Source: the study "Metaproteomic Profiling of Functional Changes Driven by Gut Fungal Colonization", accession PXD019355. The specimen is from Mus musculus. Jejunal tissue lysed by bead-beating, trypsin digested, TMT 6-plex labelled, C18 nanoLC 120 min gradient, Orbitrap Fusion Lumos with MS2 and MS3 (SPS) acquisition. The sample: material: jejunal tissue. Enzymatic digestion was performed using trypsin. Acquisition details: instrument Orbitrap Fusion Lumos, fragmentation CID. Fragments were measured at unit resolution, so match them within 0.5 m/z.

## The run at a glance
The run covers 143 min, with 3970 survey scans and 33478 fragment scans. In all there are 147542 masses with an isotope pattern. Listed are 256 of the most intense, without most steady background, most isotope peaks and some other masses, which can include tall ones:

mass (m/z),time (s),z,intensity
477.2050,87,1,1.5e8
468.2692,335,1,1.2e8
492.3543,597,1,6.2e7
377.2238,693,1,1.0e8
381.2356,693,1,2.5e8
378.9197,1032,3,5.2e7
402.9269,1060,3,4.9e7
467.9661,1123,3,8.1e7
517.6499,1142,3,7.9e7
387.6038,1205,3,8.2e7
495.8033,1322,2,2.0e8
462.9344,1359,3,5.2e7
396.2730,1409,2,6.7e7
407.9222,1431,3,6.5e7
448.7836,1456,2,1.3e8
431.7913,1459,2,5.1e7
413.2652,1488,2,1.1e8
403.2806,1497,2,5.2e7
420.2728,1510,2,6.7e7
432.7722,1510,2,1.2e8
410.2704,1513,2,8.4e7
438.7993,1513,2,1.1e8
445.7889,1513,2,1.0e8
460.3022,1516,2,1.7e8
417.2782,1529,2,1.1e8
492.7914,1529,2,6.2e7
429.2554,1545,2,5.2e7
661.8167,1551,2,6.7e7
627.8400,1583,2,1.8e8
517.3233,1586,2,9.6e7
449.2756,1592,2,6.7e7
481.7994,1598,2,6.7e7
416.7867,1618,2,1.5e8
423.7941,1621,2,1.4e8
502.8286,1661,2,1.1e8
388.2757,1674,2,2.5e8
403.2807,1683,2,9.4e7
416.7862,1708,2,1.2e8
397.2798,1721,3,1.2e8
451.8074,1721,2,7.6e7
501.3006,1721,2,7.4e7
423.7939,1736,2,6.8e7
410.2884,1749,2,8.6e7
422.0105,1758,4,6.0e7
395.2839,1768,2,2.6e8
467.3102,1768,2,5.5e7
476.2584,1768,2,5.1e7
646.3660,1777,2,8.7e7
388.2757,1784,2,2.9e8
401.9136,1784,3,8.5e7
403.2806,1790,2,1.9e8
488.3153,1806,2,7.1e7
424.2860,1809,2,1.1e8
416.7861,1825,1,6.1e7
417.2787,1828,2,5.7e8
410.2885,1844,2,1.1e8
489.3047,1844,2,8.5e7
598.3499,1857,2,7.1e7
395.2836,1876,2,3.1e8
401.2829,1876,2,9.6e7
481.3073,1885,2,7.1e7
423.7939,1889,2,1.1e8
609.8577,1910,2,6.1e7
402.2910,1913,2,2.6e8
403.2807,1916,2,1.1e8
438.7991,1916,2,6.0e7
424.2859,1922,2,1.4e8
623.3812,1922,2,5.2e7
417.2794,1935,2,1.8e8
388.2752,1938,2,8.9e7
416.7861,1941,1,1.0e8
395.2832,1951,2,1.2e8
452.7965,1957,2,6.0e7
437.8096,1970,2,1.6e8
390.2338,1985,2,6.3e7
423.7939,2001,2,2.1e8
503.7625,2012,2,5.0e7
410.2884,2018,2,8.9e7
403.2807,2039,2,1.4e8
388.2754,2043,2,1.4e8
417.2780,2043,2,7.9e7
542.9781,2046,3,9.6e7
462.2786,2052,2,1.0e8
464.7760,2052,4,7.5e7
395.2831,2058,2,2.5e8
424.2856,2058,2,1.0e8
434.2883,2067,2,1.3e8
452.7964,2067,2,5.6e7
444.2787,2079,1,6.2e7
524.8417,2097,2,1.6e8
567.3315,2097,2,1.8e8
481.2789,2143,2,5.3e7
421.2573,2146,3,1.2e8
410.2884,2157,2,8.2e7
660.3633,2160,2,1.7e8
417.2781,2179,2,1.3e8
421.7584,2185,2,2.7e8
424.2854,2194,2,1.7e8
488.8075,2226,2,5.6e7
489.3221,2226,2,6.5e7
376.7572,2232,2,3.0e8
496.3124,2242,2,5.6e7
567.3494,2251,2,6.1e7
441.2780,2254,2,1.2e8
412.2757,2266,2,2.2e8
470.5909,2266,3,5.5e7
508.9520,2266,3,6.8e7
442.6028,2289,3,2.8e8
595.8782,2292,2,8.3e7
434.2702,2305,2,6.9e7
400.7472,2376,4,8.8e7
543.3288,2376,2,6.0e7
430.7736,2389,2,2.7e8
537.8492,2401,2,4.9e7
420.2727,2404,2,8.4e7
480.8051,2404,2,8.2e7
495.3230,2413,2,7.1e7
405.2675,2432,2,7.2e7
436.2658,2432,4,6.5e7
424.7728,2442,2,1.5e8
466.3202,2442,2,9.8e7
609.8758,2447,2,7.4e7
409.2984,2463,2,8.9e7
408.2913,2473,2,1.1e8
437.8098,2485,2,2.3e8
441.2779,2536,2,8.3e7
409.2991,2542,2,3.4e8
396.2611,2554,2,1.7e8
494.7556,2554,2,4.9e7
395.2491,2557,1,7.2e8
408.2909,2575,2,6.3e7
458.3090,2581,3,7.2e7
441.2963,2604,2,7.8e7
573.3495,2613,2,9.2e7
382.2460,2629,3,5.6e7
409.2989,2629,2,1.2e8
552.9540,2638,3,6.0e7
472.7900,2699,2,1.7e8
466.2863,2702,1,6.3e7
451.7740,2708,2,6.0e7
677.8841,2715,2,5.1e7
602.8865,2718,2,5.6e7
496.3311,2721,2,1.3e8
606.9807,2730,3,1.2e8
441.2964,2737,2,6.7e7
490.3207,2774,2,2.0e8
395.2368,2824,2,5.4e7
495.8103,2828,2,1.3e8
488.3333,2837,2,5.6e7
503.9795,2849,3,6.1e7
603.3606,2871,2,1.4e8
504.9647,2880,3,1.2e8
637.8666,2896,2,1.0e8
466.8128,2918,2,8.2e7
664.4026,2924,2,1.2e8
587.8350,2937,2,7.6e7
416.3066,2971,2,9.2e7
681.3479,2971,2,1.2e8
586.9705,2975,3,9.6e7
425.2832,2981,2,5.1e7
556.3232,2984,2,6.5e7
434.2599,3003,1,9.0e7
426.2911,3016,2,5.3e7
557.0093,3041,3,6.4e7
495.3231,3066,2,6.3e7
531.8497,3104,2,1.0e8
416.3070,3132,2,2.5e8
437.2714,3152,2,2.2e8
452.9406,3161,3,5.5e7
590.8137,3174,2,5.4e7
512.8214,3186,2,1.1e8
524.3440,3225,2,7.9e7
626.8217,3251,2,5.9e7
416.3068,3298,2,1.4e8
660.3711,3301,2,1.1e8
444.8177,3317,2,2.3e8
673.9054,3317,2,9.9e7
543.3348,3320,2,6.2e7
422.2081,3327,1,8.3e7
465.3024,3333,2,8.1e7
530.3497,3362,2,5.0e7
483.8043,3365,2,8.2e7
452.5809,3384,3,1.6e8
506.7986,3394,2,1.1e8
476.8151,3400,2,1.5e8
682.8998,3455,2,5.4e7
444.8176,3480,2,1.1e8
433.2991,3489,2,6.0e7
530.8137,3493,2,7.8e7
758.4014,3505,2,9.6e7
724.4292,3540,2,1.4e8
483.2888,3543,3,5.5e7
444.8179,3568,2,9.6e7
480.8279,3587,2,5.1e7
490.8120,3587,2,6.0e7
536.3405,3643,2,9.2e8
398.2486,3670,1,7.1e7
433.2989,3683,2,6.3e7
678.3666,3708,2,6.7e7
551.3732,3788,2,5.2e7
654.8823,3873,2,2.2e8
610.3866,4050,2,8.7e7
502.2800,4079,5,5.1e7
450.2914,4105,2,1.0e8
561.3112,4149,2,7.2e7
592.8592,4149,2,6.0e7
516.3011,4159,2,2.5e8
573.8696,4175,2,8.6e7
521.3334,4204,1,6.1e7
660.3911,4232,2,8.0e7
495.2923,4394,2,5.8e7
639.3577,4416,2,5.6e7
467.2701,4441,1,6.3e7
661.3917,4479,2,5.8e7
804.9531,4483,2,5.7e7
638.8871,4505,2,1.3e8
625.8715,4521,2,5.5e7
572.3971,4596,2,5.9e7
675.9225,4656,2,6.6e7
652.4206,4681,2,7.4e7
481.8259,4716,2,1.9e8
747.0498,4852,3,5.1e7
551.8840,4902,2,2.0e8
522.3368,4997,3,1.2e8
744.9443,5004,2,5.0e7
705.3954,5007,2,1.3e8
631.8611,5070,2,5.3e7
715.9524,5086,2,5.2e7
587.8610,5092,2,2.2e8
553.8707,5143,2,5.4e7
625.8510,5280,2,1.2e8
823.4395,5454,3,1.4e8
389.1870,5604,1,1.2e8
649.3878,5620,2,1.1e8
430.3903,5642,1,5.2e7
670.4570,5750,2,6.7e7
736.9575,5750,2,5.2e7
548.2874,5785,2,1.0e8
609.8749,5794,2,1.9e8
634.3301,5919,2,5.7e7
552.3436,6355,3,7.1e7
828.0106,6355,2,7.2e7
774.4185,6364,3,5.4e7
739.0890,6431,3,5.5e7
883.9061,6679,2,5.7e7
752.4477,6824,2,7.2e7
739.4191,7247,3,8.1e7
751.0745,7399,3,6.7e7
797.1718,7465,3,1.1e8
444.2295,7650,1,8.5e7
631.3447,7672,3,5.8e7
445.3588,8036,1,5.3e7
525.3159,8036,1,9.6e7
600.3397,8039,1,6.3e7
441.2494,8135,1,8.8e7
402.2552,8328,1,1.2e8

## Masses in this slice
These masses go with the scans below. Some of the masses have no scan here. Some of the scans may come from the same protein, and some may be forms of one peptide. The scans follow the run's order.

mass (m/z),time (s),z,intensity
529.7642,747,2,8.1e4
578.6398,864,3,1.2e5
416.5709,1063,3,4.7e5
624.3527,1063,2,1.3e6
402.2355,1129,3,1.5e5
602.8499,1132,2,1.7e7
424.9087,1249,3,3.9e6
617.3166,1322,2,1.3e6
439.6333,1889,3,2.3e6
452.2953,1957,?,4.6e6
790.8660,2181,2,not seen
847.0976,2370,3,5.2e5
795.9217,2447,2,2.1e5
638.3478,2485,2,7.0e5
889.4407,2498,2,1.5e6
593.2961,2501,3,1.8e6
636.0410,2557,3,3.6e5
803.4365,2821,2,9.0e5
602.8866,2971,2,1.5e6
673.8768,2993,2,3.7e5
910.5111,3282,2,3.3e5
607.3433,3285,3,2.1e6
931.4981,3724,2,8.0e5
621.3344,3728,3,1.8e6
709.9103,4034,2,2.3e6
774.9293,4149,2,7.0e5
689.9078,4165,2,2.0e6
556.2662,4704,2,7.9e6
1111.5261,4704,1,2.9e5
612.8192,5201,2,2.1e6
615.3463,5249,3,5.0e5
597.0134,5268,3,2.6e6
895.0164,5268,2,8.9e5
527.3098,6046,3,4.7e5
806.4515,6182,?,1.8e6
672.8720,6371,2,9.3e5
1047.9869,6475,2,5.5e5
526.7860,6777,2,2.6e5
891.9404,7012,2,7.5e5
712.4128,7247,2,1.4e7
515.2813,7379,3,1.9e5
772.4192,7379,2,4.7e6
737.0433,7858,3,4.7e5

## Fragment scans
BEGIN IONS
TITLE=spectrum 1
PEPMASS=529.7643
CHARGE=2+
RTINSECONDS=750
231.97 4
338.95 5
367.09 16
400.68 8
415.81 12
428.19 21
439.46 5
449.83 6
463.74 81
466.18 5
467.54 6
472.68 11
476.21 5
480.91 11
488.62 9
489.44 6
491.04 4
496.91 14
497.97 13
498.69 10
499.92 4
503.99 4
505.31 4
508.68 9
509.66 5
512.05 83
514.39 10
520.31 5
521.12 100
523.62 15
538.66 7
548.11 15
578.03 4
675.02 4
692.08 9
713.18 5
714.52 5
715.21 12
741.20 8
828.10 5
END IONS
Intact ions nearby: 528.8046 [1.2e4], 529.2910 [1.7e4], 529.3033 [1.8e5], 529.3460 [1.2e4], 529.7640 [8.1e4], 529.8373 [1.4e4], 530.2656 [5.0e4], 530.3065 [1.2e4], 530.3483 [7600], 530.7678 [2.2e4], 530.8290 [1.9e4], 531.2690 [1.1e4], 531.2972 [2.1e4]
Ion assignments: no ion series assigned
Rank 1: unidentified

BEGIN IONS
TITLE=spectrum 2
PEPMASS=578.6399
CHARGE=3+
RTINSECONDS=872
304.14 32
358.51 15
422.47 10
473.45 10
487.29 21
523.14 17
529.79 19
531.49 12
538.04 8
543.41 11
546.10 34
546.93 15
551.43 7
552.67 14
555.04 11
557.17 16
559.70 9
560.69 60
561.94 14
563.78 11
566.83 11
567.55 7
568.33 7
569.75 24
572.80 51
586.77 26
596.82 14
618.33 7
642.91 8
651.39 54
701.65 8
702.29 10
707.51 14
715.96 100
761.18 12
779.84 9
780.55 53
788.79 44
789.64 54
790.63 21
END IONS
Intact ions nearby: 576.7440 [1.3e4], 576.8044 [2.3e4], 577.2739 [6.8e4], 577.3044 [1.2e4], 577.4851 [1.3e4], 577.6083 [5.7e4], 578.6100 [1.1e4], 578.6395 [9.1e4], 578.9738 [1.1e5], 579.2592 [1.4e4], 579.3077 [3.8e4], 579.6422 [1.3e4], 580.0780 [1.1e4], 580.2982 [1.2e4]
Ion assignments:
y2 304.14
b4^2 487.29
b5^2 523.14
y4 561.94
prec-H2O^3 572.80
b6^2 586.77
b7^2 651.39
b8^2 715.96
y6 761.18
b9^2 780.55
Rank 1: [+229.1629]-K[+229.1629]EQEAQEEER, probability 0.99

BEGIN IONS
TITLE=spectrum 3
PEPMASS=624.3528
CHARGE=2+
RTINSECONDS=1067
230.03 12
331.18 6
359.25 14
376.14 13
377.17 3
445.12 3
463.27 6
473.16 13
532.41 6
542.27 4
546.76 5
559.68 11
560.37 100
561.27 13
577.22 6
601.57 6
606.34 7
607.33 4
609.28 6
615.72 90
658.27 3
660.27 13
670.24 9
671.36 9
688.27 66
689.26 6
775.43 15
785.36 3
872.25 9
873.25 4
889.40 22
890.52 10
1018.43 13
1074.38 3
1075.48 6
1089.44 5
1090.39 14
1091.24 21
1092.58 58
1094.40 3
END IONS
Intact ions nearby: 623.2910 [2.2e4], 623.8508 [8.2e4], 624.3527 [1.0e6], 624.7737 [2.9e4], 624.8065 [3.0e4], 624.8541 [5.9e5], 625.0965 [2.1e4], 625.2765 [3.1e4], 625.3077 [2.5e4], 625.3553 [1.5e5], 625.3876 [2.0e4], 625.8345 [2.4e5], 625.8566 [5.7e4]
Ion assignments:
a1 331.18
b1 or y1-NH3 359.25
y1 376.14
y1 iso1 377.17
y2 463.27
b2 473.16
a3 532.41
y3 or b3 560.37
prec-H2O^2 615.72
a4 660.27
b4-H2O or y4-H2O 670.24
y4-NH3 or b4-NH3 671.36
y4 or b4 688.27
y5 775.43
b5 785.36
b6 872.25
b6 iso1 873.25
y6 889.40
y6 iso1 890.52
Rank 1: [+229.1629]-ENSQPSK[+229.1629], probability 0.99

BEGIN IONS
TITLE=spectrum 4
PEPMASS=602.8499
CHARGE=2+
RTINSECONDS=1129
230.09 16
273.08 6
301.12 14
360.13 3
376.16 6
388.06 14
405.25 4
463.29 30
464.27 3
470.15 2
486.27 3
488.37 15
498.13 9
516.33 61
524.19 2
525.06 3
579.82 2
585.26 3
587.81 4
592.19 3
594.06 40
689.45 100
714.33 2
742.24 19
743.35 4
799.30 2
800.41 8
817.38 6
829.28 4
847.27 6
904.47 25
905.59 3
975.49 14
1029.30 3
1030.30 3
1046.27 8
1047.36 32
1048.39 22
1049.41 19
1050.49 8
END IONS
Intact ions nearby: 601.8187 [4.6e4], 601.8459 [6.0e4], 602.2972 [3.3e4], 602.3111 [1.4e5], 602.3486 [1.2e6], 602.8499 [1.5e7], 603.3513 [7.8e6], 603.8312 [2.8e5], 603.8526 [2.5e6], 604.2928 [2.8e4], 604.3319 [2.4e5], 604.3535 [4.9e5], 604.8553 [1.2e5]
Ion assignments:
a1 273.08
b1 301.12
a2 360.13
y1 376.16
b2 388.06
y2 463.29
y2 iso1 464.27
a3 488.37
b3-H2O 498.13
b3 516.33
a4 585.26
y3 592.19
prec-H2O^2 594.06
y4 689.45
a5 714.33
b5 742.24
b5 iso1 743.35
y5-H2O 799.30
y5-NH3 800.41
y5 817.38
b6 829.28
y6 904.47
y6 iso1 905.59
Rank 1: [+229.1629]-ASQPESK[+229.1629], probability 0.99

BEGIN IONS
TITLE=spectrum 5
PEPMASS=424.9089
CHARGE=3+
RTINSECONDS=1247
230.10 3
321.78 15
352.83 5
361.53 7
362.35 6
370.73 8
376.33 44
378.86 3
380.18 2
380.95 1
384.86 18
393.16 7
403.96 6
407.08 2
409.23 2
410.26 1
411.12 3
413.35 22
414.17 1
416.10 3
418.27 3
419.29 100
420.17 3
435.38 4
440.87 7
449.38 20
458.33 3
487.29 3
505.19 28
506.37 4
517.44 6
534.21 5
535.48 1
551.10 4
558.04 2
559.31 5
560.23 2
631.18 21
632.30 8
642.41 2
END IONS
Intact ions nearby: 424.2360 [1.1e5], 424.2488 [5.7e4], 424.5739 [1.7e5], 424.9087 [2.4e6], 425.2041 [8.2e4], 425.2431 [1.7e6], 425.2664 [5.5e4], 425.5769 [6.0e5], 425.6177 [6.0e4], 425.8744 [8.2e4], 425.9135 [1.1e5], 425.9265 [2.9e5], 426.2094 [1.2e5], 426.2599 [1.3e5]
Ion assignments:
y3^2 321.78
y1 376.33
y4^2 378.86
b5^2 384.86
b2 418.27
prec-H2O^3 419.29
b6^2 449.38
y2 505.19
y2 iso1 506.37
b3 517.44
b4 631.18
b4 iso1 632.30
Rank 1: [+229.1629]-MGVNHEK[+229.1629], probability 0.99

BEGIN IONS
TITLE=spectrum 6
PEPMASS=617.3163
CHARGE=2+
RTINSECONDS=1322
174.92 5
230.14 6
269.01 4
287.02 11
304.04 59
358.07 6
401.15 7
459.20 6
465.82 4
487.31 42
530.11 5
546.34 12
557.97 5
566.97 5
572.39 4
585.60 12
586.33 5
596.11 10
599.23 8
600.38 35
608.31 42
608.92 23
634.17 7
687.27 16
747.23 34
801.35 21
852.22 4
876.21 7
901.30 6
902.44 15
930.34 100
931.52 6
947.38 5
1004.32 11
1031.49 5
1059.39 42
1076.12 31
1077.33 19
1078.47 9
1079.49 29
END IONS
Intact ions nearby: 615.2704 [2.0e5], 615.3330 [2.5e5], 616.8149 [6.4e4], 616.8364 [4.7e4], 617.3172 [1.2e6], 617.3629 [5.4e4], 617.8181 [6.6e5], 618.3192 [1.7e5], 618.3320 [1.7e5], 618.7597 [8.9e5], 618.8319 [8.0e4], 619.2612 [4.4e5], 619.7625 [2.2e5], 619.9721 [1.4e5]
Ion assignments:
y1 174.92
b1 or y2-NH3 287.02
y2 304.04
b2 358.07
a3 459.20
b3 487.31
y4-NH3 530.11
b4 600.38
prec-H2O^2 608.31
y5 634.17
b5 687.27
y6 747.23
b6 801.35
y7 876.21
a7 902.44
b7 930.34
b7 iso1 931.52
y8 947.38
a8 1031.49
b8 1059.39
Rank 1: [+229.1629]-GAELSNEER, probability 0.99

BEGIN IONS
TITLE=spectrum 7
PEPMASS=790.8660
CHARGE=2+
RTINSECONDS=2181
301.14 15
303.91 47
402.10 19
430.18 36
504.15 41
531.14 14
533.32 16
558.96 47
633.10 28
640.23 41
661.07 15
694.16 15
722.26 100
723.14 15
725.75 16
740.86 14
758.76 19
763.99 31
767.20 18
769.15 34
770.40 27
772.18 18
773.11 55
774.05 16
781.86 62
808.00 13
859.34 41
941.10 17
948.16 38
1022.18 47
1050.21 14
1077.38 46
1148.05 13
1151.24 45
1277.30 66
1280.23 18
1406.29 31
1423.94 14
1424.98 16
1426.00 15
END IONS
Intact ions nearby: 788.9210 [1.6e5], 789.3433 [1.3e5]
Ion assignments:
b1 301.14
y2 303.91
a2 402.10
b2 or y7^2 430.18
y4 504.15
a3 531.14
b3 558.96
y5 633.10
a4 694.16
b4 722.26
b4 iso1 723.14
prec-H2O^2 781.86
y7 859.34
b6 948.16
y8 1022.18
b7 1077.38
b8 1148.05
y9 1151.24
b9 1277.30
y10 1280.23
b10 1406.29
Rank 1: [+229.1629]-AEEYPEEAEER, probability 0.99

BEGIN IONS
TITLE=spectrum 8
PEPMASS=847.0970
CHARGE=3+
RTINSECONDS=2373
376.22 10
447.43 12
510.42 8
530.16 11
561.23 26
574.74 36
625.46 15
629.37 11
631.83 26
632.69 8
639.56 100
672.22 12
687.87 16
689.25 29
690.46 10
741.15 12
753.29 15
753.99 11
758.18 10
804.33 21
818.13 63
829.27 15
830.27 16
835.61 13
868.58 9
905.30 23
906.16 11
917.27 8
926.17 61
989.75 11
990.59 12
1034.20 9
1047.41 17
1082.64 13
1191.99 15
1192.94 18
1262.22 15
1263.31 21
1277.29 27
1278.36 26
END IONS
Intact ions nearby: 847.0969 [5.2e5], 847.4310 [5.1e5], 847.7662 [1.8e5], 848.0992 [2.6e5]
Ion assignments:
y1 376.22
b5^2 510.42
y3 561.23
b6^2 574.74
y9^2 631.83
b7^2 639.56
y4-NH3 672.22
b8^2 687.87
y4 689.25
b9^2 753.29
y5 804.33
b10^2 818.13
b11^2 or y13^2 868.58
y6 905.30
y6 iso1 906.16
b12^2 926.17
b13^2 989.75
b14^2 1047.41
b15^2 1082.64
Rank 1: [+229.1629]-K[+229.1629]SEESEEPMETDQNAK[+229.1629], probability 0.99

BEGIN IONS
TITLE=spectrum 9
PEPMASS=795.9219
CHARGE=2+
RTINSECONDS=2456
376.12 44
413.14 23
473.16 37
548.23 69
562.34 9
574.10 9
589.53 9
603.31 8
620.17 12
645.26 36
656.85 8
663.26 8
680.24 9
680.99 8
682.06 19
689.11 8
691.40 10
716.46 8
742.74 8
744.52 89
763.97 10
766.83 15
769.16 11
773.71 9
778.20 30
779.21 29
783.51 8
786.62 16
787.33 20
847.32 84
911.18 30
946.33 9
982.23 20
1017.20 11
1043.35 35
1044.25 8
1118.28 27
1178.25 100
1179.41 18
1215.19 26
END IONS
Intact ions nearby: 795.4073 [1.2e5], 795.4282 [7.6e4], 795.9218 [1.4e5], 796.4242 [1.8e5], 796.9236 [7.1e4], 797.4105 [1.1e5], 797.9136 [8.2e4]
Ion assignments:
y1 376.12
b3 473.16
y3 548.23
b4 574.10
b5 645.26
y4 663.26
prec-H2O^2 786.62
y6 847.32
y7 946.33
b9 1043.35
b9 iso1 1044.25
Rank 1: [+229.1629]-GADTAVPSDGDK[+229.1629], probability 0.99

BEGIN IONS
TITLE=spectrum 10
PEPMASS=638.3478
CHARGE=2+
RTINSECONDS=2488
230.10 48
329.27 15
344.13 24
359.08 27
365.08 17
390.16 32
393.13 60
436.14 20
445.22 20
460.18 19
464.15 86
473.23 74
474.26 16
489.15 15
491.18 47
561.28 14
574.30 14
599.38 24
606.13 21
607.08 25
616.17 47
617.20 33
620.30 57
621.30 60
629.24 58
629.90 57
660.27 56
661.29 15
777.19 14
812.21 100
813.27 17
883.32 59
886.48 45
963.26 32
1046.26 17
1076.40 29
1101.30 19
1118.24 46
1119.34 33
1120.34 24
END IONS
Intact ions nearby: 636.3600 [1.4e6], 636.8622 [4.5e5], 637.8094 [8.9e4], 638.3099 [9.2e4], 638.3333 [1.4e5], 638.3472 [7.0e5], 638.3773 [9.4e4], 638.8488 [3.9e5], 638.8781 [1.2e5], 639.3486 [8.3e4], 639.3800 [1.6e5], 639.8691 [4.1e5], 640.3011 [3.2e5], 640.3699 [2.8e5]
Ion assignments:
a1 365.08
y3 390.16
b1 393.13
a2 436.14
b2 464.15
b3 561.28
y5 616.17
prec-H2O^2 629.24
b4 660.27
b4 iso1 661.29
y7 812.21
y7 iso1 813.27
y8 883.32
b6 886.48
Rank 1: [+229.1629]-YAPVPETNR, probability 0.99

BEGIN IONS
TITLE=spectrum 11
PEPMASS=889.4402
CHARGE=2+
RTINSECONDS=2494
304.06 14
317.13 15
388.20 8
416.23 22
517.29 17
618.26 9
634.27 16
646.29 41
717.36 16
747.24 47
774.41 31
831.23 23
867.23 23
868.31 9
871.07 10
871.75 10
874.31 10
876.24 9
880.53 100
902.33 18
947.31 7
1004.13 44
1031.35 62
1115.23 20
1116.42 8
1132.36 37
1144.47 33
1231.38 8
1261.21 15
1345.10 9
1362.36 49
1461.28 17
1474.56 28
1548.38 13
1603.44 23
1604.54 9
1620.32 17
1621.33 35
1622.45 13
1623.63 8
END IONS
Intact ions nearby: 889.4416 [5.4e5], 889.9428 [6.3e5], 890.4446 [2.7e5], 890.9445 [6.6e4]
Compared with scan 6, the neutral mass is about 544.25 Da heavier. Shared peaks include scan 6's y2, y5, y6, y7 and y8. Shifted by that mass: that scan's b2 to 902.33 (b7 here), b3 to 1031.35 (b8 here), b4 to 1144.47 (b9 here), b5 to 1231.38 (b10 here), b7 to 1474.56 (b12 here).
Ion assignments:
y2 304.06
b1 317.13
a2 388.20
b2 416.23
b3 517.29
a4 618.26
y5 634.27
b4 646.29
y6 747.24
b5 774.41
b6 831.23
a7 874.31
y7 876.24
prec-H2O^2 880.53
b7 902.33
y8 947.31
y9 1004.13
b8 1031.35
y10-NH3 1115.23
y10 1132.36
b9 1144.47
b10 1231.38
y11 1261.21
y12 1362.36
y13 1461.28
b12 1474.56
b13 1603.44
b13 iso1 1604.54
Rank 1: [+229.1629]-SVTEQGAELSNEER, probability 0.99

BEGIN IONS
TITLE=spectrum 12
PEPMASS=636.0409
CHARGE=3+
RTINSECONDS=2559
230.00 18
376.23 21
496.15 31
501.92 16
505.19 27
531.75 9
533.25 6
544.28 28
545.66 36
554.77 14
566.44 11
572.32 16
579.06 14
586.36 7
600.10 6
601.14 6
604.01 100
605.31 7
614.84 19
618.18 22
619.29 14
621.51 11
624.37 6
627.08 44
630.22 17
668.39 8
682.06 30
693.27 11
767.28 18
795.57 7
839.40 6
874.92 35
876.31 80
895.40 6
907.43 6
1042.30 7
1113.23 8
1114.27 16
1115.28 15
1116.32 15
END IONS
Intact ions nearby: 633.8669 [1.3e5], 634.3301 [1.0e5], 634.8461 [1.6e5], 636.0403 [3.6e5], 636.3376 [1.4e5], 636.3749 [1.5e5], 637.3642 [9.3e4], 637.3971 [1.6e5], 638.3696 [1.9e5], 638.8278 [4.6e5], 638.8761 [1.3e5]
Ion assignments:
y1 376.23
y5^2 or y9^3 501.92
a3 505.19
b3 533.25
y3 544.28
y6^2 566.44
prec-H2O^3 630.22
b8^2 682.06
y10^2 795.57
Rank 1: [+229.1629]-SSEIEETK[+229.1629]PAK[+229.1629], probability 0.99

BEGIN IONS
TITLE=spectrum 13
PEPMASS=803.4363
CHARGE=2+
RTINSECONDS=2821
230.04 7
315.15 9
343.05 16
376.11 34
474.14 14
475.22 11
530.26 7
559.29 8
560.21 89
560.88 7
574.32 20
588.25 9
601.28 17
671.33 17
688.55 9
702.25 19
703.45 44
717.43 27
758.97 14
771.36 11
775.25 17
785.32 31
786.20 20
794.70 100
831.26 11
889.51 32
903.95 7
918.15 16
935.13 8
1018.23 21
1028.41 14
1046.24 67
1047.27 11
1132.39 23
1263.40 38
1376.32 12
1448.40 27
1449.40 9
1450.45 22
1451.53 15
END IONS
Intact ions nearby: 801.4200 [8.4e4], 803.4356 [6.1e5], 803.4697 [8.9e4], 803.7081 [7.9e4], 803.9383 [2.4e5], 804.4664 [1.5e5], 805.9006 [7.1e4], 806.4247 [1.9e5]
Relative to scan 3, this peptide measures about 358.17 Da heavier. The peaks in common include scan 3's y1, y5 and y6. Shifted by that mass: scan 3's b2 to 831.26 (b5 here).
Ion assignments:
a1 315.15
b1 343.05
y1 376.11
b2 474.14
y3 560.21
b3 588.25
y5 775.25
prec-H2O^2 794.70
b5 831.26
y6 889.51
b6 918.15
y7 1018.23
b7-H2O 1028.41
b7 1046.24
b7 iso1 1047.27
y8 1132.39
y9 1263.40
Rank 1: [+229.1629]-IMNENSQPSK[+229.1629], probability 0.99

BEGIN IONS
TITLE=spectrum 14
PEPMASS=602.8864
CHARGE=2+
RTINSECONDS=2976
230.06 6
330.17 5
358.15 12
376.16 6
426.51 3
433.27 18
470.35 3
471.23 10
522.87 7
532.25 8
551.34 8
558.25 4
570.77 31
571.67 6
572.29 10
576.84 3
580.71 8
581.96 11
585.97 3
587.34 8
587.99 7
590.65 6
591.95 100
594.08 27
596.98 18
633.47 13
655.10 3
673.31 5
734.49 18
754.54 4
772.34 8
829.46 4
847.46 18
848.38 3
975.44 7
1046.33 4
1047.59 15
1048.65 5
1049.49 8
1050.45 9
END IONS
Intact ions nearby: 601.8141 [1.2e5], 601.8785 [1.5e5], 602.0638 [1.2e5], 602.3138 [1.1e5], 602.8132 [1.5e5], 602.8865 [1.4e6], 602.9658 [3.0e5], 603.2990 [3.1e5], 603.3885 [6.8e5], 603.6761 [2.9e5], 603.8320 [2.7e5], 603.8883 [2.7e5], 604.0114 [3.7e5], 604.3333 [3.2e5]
Ion assignments:
a1 330.17
b1 358.15
y1 376.16
y2 433.27
b2 471.23
y3 532.25
b3 572.29
prec-H2O^2 594.08
y4 633.47
b4 673.31
y5 734.49
b5-H2O 754.54
b5 772.34
y6 847.46
y6 iso1 848.38
Rank 1: [+229.1629]-QLTTVGK[+229.1629], probability 0.99

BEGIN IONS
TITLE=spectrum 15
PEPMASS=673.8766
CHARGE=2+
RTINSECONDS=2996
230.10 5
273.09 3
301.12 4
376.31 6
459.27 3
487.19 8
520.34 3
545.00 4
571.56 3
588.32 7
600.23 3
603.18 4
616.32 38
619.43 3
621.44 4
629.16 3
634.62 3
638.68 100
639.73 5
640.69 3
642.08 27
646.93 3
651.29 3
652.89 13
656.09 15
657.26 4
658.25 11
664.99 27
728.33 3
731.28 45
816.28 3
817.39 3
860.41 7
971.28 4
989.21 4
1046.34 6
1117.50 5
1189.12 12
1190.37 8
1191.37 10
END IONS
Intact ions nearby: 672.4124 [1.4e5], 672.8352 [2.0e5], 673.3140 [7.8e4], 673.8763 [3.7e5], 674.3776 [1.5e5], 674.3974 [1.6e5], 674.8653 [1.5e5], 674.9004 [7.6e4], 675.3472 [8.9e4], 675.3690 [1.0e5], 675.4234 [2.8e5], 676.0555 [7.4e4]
Ion assignments:
a1 273.09
b1 301.12
y1 376.31
a2 459.27
b2 487.19
y3 520.34
a3 588.32
b3 616.32
prec-H2O^2 664.99
y5 731.28
y6 860.41
b7 971.28
y7 1046.34
Rank 1: [+229.1629]-AWEPNGSK[+229.1629], probability 0.99

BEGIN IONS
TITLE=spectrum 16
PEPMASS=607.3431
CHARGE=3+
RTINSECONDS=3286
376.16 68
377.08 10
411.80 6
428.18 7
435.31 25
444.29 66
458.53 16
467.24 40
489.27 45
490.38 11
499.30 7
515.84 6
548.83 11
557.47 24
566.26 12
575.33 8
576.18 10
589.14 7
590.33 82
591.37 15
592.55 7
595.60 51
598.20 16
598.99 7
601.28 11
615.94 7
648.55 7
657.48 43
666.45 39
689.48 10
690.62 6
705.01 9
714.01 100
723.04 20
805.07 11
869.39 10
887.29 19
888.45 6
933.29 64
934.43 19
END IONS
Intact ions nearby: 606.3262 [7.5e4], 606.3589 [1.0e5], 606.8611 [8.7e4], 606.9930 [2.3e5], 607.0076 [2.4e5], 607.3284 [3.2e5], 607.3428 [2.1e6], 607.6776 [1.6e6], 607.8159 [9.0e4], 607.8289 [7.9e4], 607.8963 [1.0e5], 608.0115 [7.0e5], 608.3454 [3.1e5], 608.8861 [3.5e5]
Ion assignments:
y1 376.16
y1 iso1 377.08
y6-H2O^2 435.31
y6^2 444.29
b7^2 467.24
y2 489.27
y2 iso1 490.38
y7-H2O^2 499.30
b8^2 515.84
b9^2 566.26
b4 576.18
y3 590.33
y3 iso1 591.37
prec-H2O^3 601.28
b10^2 615.94
b11-H2O^2 or y10-H2O^2 657.48
y10^2 or b11^2 666.45
y4 689.48
b12-H2O^2 714.01
b12^2 723.04
b7 933.29
b7 iso1 934.43
Rank 1: [+229.1629]-STASDNQPTVTIK[+229.1629], probability 0.99

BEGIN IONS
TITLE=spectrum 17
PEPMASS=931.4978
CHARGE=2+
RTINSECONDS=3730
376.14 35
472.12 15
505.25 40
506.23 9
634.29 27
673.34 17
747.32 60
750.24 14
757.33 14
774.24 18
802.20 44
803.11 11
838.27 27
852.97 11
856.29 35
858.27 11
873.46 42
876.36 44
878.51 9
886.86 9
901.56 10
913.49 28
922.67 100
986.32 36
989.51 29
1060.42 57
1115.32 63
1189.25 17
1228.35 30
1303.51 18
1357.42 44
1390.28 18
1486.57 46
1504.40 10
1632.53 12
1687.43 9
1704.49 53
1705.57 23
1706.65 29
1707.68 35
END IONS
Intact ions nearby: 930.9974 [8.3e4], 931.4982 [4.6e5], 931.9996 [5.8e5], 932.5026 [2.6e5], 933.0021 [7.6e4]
Ion assignments:
y1 376.14
b3 472.12
y2 505.25
y2 iso1 506.23
y3 634.29
b5 673.34
y4 747.32
a6 774.24
b6 802.20
b6 iso1 803.11
b7-NH3 856.29
y5-H2O 858.27
b7 873.46
y5 876.36
prec-H2O^2 922.67
b8 986.32
y6 989.51
y7 1060.42
b9 1115.32
y8 1189.25
b10 1228.35
y9 1303.51
b11 1357.42
y10 1390.28
b12 1486.57
Rank 1: [+229.1629]-GGQSNEALELEEK[+229.1629], probability 0.99

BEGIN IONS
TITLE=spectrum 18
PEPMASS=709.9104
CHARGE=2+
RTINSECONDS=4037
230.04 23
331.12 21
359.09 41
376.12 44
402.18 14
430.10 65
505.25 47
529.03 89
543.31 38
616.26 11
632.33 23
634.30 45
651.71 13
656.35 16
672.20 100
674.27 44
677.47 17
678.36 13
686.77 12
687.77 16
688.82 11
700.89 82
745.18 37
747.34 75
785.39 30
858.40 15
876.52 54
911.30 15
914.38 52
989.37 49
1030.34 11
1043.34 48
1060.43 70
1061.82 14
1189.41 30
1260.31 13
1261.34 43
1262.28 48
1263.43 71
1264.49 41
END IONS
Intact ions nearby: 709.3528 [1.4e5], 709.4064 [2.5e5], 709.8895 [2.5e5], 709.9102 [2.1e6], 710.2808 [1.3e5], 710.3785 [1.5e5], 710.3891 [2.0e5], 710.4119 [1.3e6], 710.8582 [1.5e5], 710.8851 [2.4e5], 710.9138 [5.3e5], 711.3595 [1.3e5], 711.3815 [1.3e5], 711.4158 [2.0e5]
Relative to scan 17, the neutral mass is about 443.17 Da lighter. Recurring here: scan 17's y1, y2, y3, y4, y5, y6 and y7. Shifted by that mass: scan 17's b6 to 359.09 (b1 here), b7 to 430.10 (b2 here), b8 to 543.31 (b3 here), b9 to 672.20 (b4 here), b10 to 785.39 (b5 here).
Ion assignments:
a1 331.12
b1 359.09
y1 376.12
a2 402.18
b2 430.10
y2 505.25
b3 543.31
y3-H2O 616.26
y3 634.30
b4 672.20
prec-H2O^2 700.89
y4 747.34
b5 785.39
y5-H2O 858.40
y5 876.52
b6 914.38
y6 989.37
b7 1043.34
y7 1060.43
Rank 1: [+229.1629]-EALELEEK[+229.1629], probability 0.99

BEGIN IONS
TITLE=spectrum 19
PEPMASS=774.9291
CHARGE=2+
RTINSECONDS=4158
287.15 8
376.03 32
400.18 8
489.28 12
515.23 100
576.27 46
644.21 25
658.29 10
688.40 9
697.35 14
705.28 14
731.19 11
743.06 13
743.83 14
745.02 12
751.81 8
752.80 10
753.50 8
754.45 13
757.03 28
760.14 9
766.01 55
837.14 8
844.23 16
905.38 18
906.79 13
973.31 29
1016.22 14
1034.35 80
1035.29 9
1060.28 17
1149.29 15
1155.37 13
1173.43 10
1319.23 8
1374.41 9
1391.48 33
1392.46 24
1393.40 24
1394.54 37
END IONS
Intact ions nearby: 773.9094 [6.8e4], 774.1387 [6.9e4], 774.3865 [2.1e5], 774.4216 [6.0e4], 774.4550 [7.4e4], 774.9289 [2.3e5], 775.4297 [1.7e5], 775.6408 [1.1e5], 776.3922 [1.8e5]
Ion assignments:
b1 287.15
y1 376.03
b2 400.18
y2 489.28
b3 515.23
y3 576.27
b4 644.21
y4-NH3 688.40
y4 705.28
prec-H2O^2 766.01
b6 844.23
y6 905.38
b7 973.31
y7 1034.35
y7 iso1 1035.29
b8 1060.28
y8 1149.29
b9-H2O 1155.37
b9 1173.43
Rank 1: [+229.1629]-GLDEEAESLK[+229.1629], probability 0.99

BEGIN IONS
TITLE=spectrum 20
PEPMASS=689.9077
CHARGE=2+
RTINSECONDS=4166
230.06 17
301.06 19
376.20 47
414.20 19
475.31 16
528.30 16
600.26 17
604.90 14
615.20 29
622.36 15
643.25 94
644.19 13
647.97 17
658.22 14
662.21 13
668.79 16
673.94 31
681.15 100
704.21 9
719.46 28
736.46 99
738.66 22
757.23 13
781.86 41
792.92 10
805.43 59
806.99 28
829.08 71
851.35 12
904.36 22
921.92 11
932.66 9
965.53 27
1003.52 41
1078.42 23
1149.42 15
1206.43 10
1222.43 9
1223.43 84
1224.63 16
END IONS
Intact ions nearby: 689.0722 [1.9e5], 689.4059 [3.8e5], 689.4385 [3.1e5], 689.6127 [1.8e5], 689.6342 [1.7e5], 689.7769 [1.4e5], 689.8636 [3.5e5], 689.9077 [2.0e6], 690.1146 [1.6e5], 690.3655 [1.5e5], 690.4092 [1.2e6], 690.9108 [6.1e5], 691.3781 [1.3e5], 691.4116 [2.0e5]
Ion assignments:
b1 301.06
y1 376.20
b2 414.20
y2 475.31
b3 528.30
y3 622.36
b4 643.25
b4 iso1 644.19
prec-H2O^2 681.15
y4 736.46
b5 757.23
y5 851.35
b6 904.36
y6 965.53
b7 1003.52
y7 1078.42
Rank 1: [+229.1629]-ALNDNFVK[+229.1629], probability 0.99

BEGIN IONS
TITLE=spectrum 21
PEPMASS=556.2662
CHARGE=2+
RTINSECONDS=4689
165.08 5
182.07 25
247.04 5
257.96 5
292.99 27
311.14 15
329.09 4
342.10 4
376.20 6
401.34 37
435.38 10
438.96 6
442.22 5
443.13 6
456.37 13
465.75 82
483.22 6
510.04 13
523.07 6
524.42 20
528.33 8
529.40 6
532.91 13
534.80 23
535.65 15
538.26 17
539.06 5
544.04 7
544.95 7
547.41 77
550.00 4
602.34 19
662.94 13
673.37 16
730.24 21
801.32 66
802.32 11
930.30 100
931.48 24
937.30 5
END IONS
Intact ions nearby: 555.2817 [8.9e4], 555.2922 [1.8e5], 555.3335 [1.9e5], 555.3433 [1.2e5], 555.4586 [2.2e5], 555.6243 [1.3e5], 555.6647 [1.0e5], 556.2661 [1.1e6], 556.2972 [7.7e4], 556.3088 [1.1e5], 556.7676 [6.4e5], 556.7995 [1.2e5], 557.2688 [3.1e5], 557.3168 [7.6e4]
Ion assignments:
y1-NH3 165.08
y1 182.07
y2-H2O 292.99
y2 311.14
y4 438.96
y5 510.04
prec-H2O^2 547.41
b3 602.34
b4 673.37
b5 730.24
b6 801.32
b6 iso1 802.32
b7 930.30
b7 iso1 931.48
Rank 1: [+229.1629]-WGEAGAEY, probability 0.98

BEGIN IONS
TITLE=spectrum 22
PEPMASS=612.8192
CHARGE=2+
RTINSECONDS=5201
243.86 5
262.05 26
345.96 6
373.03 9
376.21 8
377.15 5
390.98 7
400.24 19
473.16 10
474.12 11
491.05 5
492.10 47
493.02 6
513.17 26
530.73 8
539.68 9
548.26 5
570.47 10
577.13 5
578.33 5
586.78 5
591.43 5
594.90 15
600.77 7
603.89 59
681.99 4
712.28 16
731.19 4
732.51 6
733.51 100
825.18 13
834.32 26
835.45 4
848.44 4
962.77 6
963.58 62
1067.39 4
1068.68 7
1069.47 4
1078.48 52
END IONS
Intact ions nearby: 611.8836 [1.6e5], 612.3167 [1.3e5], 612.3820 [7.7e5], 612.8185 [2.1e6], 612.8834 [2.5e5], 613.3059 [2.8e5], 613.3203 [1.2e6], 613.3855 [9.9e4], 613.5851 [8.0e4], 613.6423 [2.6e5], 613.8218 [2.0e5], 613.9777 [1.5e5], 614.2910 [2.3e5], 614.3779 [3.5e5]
Ion assignments:
y2 262.05
y3-H2O 373.03
y3 390.98
b2 400.24
y4-H2O 474.12
y4 492.10
y4 iso1 493.02
b3 513.17
b4 570.47
prec-H2O^2 603.89
y6 712.28
b5 733.51
y7 825.18
b6 834.32
b6 iso1 835.45
b7 963.58
b8 1078.48
Rank 1: [+229.1629]-GILGYTEDQ, probability 0.99

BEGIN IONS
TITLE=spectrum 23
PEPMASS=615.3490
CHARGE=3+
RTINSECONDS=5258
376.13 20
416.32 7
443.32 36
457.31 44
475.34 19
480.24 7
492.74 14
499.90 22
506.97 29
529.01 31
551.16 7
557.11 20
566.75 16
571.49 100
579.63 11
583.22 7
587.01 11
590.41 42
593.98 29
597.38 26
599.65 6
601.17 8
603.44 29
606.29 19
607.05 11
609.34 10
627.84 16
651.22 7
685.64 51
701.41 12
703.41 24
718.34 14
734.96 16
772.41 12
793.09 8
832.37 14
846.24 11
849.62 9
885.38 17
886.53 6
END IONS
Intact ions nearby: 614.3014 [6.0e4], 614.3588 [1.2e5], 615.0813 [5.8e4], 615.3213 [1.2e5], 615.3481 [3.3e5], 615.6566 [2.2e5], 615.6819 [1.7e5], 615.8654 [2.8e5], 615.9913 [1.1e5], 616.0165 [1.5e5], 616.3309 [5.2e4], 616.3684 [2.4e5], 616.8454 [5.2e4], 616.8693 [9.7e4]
Ion assignments:
y1 376.13
b2 or b6^2 457.31
y2 475.34
b7^2 506.97
b8^2 571.49
y3 590.41
y8^2 597.38
prec-H2O^3 609.34
b9^2 627.84
b4 651.22
b10^2 685.64
y4 703.41
b11^2 734.96
y5 832.37
Rank 1: [+229.1629]-NIGHFDVEIDVK[+229.1629], probability 0.99

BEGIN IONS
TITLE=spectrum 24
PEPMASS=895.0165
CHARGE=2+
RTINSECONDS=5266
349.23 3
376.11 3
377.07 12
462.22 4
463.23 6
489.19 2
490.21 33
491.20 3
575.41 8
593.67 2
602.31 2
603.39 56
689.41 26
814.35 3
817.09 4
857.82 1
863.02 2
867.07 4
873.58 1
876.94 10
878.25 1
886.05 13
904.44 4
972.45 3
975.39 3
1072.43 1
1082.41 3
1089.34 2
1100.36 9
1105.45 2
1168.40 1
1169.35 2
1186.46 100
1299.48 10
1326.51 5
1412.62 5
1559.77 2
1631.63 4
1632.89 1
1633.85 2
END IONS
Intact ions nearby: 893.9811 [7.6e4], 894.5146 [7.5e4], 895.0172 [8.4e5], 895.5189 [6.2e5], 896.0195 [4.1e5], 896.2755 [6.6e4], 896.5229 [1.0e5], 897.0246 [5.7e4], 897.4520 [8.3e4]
Relative to scan 4, the neutral mass is about 584.33 Da heavier. Recurring here: scan 4's y1, y2, y4, y5 and y6. Moved by the same mass: that scan's b2 to 972.45 (b7 here), b3 to 1100.36 (b8 here), b5 to 1326.51 (b10 here).
Ion assignments:
a1 349.23
y1 376.11
b1 377.07
a2 462.22
y2 463.23
b2 490.21
b2 iso1 491.20
a3 575.41
b3 603.39
y4 689.41
b5 814.35
y5 817.09
prec-H2O^2 886.05
y6 904.44
b7 972.45
y7 975.39
b8-H2O 1082.41
y8 1089.34
b8 1100.36
y9 1186.46
y10 1299.48
b10 1326.51
y11 1412.62
Rank 1: [+229.1629]-FLIPNASQPESK[+229.1629], probability 0.99

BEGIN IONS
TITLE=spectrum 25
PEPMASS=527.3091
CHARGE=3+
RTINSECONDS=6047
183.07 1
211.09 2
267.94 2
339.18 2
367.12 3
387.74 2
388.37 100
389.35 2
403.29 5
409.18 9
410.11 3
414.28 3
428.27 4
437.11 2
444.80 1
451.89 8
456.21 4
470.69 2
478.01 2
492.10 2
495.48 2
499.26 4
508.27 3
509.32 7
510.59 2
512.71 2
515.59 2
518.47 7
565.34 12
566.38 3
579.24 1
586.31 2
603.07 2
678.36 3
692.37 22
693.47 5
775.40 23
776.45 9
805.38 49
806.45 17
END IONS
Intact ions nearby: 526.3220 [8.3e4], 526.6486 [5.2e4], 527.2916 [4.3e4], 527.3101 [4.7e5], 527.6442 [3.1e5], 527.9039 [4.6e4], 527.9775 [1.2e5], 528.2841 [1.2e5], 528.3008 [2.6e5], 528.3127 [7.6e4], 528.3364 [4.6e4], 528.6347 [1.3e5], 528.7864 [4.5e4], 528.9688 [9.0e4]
Ion assignments:
y7^2 388.37
y3 409.18
y3 iso1 410.11
b6^2 451.89
b7-H2O^2 499.26
y4 508.27
y5 565.34
y5 iso1 566.38
b3 579.24
y6 678.36
b4 692.37
b4 iso1 693.47
y7 775.40
y7 iso1 776.45
b5 805.38
b5 iso1 806.45
Rank 1: [+229.1629]-FSDLIPIGVPHR, probability 0.99

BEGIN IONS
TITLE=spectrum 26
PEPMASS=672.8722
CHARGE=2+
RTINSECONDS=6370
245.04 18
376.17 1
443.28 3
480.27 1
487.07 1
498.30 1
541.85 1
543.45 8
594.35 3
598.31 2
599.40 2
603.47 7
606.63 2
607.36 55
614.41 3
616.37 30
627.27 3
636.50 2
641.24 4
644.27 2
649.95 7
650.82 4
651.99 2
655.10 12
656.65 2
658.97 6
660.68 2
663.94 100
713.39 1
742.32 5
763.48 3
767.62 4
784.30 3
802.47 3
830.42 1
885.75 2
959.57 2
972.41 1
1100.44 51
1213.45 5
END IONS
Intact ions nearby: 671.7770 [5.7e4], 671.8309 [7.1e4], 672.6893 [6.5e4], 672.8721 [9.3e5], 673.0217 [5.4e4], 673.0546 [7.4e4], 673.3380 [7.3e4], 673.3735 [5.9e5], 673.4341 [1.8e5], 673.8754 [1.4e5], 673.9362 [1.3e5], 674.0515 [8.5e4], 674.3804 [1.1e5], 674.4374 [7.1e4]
Ion assignments:
y2 245.04
y4-NH3 443.28
b3 603.47
y6-H2O 627.27
prec-H2O^2 663.94
y7 742.32
b8 1100.44
Rank 1: [+229.1629]-FLIPNASQPE, probability 0.30; something unlisted, probability 0.70

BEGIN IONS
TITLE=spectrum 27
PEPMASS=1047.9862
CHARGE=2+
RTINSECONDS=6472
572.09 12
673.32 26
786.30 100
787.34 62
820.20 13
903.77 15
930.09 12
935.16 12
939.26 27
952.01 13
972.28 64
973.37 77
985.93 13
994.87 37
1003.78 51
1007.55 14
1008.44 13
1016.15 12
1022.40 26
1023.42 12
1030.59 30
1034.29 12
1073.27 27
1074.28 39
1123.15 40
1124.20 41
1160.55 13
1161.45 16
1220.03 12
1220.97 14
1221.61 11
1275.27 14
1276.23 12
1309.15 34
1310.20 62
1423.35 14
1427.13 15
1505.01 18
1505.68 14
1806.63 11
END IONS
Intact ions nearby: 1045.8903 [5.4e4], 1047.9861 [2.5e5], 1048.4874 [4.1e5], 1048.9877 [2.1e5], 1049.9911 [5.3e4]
Ion assignments:
b3 572.09
b4 673.32
b5 786.30
b5 iso1 787.34
y8 820.20
y9 935.16
b6 972.28
y10 1022.40
y10 iso1 1023.42
b7 1073.27
y11 1123.15
b8 1160.55
b9 1275.27
b9 iso1 1276.23
y12 1309.15
Rank 1: [+229.1629]-DNLTLWTSDTQGDEAEA, probability 0.99

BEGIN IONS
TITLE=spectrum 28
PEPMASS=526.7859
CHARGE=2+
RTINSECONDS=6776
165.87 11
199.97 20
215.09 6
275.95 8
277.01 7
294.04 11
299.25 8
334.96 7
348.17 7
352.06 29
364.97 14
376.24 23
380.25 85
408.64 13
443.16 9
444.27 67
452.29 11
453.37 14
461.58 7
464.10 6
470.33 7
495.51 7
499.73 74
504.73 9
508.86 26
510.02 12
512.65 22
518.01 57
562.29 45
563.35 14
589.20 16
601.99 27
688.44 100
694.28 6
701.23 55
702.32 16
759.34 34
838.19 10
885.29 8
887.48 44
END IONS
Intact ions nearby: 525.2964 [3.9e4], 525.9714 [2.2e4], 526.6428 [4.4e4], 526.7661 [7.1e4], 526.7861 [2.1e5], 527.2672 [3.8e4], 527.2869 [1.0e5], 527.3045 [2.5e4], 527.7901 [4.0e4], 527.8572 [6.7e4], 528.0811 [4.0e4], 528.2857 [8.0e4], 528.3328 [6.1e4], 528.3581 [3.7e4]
Ion assignments:
y1 165.87
y2-H2O 275.95
y2 294.04
y3-NH3 348.17
y3 364.97
y4 464.10
prec-H2O^2 518.01
b3 589.20
b4 688.44
b5 759.34
b6 887.48
Rank 1: [+229.1629]-DLMVAQF, probability 0.95

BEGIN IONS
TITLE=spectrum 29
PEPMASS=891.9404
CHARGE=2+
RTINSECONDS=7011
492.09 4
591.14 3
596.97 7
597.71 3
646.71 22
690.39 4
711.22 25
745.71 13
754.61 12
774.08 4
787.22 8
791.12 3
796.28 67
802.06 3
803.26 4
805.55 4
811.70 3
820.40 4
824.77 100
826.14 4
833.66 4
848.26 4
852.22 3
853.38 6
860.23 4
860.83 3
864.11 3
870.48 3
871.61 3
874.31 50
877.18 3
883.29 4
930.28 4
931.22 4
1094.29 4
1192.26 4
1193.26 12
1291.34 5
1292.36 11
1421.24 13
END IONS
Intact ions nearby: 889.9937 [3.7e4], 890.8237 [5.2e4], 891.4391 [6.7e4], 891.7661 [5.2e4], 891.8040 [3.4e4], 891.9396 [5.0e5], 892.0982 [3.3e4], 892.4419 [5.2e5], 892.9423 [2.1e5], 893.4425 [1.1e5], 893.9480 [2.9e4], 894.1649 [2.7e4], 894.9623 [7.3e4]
Ion assignments:
y5 492.09
y6 591.14
y7 690.39
y8 853.38
b7 930.28
y13-H2O 1292.36
Rank 1: [+229.1629]-WGEAGAEYVVESTGV, probability 0.85; something unlisted, probability 0.15

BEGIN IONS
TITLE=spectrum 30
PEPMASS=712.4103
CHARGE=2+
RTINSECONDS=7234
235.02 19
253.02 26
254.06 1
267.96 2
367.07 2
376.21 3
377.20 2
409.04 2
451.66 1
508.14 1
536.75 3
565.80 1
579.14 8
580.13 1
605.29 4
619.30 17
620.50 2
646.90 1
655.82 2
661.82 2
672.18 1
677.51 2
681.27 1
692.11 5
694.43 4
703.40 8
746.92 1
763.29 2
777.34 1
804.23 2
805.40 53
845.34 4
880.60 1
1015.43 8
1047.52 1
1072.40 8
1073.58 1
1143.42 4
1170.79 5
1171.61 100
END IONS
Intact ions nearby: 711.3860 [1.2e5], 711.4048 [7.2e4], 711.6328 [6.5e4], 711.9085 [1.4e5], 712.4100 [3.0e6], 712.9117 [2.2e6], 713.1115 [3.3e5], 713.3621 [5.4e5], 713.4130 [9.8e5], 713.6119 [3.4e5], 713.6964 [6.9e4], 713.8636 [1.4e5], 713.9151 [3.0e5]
Relative to scan 25, the neutral mass is about 156.10 Da lighter. Shared peaks include that scan's b3, b4 and b5. Moved by the same mass: that scan's y3 to 253.02 (y2 here), y5 to 409.04 (y4 here), y7 to 619.30 (y6 here).
Ion assignments:
y2-H2O 235.02
y2 253.02
y4 409.04
b3 579.14
b3 iso1 580.13
y6 619.30
b4 692.11
prec-H2O^2 703.40
b5 805.40
y8 845.34
b7 1015.43
b8 1072.40
b8 iso1 1073.58
a9 1143.42
b9 1171.61
Rank 1: [+229.1629]-FSDLIPIGVPH, probability 0.99

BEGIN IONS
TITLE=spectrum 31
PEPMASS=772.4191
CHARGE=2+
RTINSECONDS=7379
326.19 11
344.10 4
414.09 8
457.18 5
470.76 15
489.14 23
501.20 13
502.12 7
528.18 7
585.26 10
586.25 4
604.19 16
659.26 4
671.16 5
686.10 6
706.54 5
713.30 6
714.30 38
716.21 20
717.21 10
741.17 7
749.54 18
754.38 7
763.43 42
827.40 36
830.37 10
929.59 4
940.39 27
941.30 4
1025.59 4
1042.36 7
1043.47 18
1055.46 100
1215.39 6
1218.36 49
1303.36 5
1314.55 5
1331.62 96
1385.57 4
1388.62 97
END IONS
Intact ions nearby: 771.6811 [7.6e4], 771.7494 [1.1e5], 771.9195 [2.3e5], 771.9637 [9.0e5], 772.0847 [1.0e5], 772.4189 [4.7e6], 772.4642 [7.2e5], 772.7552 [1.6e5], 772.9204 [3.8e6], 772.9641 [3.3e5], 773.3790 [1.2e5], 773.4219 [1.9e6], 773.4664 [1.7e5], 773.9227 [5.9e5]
Ion assignments:
y3 326.19
b1 344.10
b2 457.18
y4 489.14
b3 585.26
y5 604.19
b4 714.30
y6 717.21
prec-H2O^2 763.43
b5 827.40
y7 830.37
b6 940.39
b7 1055.46
b8 1218.36
b9-NH3 1314.55
b9 1331.62
b10 1388.62
Rank 1: [+229.1629]-NLQELLDYIGH, probability 0.90; [+229.1629]-NLQEILDYIGH, probability 0.10
Leucine and isoleucine cannot be told apart here.

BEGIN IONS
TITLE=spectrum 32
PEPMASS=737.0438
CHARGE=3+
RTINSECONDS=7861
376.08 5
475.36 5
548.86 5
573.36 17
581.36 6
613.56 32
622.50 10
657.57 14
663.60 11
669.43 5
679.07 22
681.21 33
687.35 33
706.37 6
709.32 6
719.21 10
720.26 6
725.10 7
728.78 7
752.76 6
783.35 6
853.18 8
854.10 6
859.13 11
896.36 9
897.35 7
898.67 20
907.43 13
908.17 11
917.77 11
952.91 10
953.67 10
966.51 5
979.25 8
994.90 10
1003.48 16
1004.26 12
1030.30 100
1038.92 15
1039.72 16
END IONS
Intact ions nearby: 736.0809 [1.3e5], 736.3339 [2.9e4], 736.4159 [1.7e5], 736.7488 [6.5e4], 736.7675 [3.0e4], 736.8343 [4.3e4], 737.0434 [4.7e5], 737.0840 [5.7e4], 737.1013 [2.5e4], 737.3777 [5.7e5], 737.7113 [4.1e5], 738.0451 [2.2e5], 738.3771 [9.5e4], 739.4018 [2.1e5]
Ion assignments:
b9^2 548.86
b4 573.36
b10-H2O^2 613.56
b10^2 622.50
b11^2 679.07
y6 706.37
b12^2 752.76
b6 783.35
y7 853.18
y7 iso1 854.10
b14^2 896.36
b7 898.67
b15^2 952.91
y8 966.51
b16^2 1003.48
b17-H2O^2 1030.30
b17^2 1038.92
Rank 1: [+229.1629]-SQGAPLDPTFLFQC[+57.0215]ITAN, probability 0.90

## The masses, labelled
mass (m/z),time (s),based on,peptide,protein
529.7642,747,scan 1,no label,-
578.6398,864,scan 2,[+229.1629]-K[+229.1629]EQEAQEEER,Lmo7
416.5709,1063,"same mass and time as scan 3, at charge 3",[+229.1629]-ENSQPSK[+229.1629],Smim24
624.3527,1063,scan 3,[+229.1629]-ENSQPSK[+229.1629],Smim24
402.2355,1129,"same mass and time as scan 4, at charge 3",[+229.1629]-ASQPESK[+229.1629],Ywhaz (or a close relative)
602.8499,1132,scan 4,[+229.1629]-ASQPESK[+229.1629],Ywhaz (or a close relative)
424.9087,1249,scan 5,[+229.1629]-MGVNHEK[+229.1629],Gapdh
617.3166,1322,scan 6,[+229.1629]-GAELSNEER,Ywhaz (or a close relative)
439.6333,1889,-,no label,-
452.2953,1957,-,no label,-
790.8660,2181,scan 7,[+229.1629]-AEEYPEEAEER,Thrap3
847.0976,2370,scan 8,[+229.1629]-K[+229.1629]SEESEEPMETDQNAK[+229.1629],Hspa4
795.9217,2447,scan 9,[+229.1629]-GADTAVPSDGDK[+229.1629],Hspa4
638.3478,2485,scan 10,[+229.1629]-YAPVPETNR,Xpnpep1
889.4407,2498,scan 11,[+229.1629]-SVTEQGAELSNEER,Ywhaz
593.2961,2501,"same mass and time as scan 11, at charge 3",[+229.1629]-SVTEQGAELSNEER,Ywhaz
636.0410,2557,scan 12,[+229.1629]-SSEIEETK[+229.1629]PAK[+229.1629],Ndufa9
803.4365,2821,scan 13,[+229.1629]-IMNENSQPSK[+229.1629],Smim24
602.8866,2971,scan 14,[+229.1629]-QLTTVGK[+229.1629],Copa (or a close relative)
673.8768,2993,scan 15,[+229.1629]-AWEPNGSK[+229.1629],Eif3b
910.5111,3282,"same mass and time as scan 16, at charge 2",[+229.1629]-STASDNQPTVTIK[+229.1629],Hspa5
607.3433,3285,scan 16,[+229.1629]-STASDNQPTVTIK[+229.1629],Hspa5
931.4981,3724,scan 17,[+229.1629]-GGQSNEALELEEK[+229.1629],Smim24
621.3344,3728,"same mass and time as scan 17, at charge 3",[+229.1629]-GGQSNEALELEEK[+229.1629],Smim24
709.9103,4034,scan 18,[+229.1629]-EALELEEK[+229.1629],Smim24
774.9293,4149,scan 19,[+229.1629]-GLDEEAESLK[+229.1629],Copa
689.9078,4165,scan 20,[+229.1629]-ALNDNFVK[+229.1629],Gapdh (or a close relative)
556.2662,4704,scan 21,[+229.1629]-WGEAGAEY,Gapdh
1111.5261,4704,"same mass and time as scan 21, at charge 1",[+229.1629]-WGEAGAEY,Gapdh
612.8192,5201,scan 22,[+229.1629]-GILGYTEDQ,Gapdh
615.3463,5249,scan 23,[+229.1629]-NIGHFDVEIDVK[+229.1629],Ahcy
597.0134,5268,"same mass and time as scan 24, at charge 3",[+229.1629]-FLIPNASQPESK[+229.1629],Ywhaz
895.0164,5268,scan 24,[+229.1629]-FLIPNASQPESK[+229.1629],Ywhaz
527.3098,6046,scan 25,[+229.1629]-FSDLIPIGVPHR,Cyp2b10
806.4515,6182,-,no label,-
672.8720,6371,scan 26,[+229.1629]-FLIPNASQPE (only a guess),"Ywhaz, if the peptide is right"
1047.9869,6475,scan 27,[+229.1629]-DNLTLWTSDTQGDEAEA,Ywhaz
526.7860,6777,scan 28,[+229.1629]-DLMVAQF,Apeh
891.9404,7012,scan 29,[+229.1629]-WGEAGAEYVVESTGV,Gapdh
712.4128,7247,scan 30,[+229.1629]-FSDLIPIGVPH,Cyp2b10
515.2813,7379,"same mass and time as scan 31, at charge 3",[+229.1629]-NLQELLDYIGH,Cyp2b10 (or a close relative)
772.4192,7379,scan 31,[+229.1629]-NLQELLDYIGH,Cyp2b10 (or a close relative)
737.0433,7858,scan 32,[+229.1629]-SQGAPLDPTFLFQC[+57.0215]ITAN,Cyp2b10

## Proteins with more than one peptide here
- Scans 3, 13, 17 and 18: 4 peptides of Small integral membrane protein 24 (Smim24, Q0VG18). These scans cover residues 73-82 and 95-107 of its 120 residues.
- Scans 4, 6, 11, 24 and 27: 5 peptides of 14-3-3 protein zeta/delta (Ywhaz, P63101). These scans cover residues 28-41, 104-115 and 223-239 of its 245 residues. 2 of the peptides could also come from a close relative. Scan 26 may belong here too.
- Scans 5, 20, 21, 22 and 29: 5 peptides of Glyceraldehyde-3-phosphate dehydrogenase (Gapdh, P16858). These scans cover residues 85-99, 131-137, 270-278 and 300-307 of its 333 residues. 1 of the peptides could also come from a close relative.
- Scans 8 and 9: 2 peptides of Heat shock 70 kDa protein 4 (Hspa4, Q61316). These scans cover residues 502-517 and 822-833 of its 841 residues.
- Scans 14 and 19: 2 peptides of Coatomer subunit alpha (Copa, Q8CIE6). These scans cover residues 766-775 and 1015-1021 of its 1224 residues. 1 of the peptides could also come from a close relative.
- Scans 25, 30, 31 and 32: 4 peptides of Cytochrome P450 2B10 (Cyp2b10, P12791). These scans cover residues 160-177, 237-247 and 359-370 of its 500 residues. 1 of the peptides could also come from a close relative.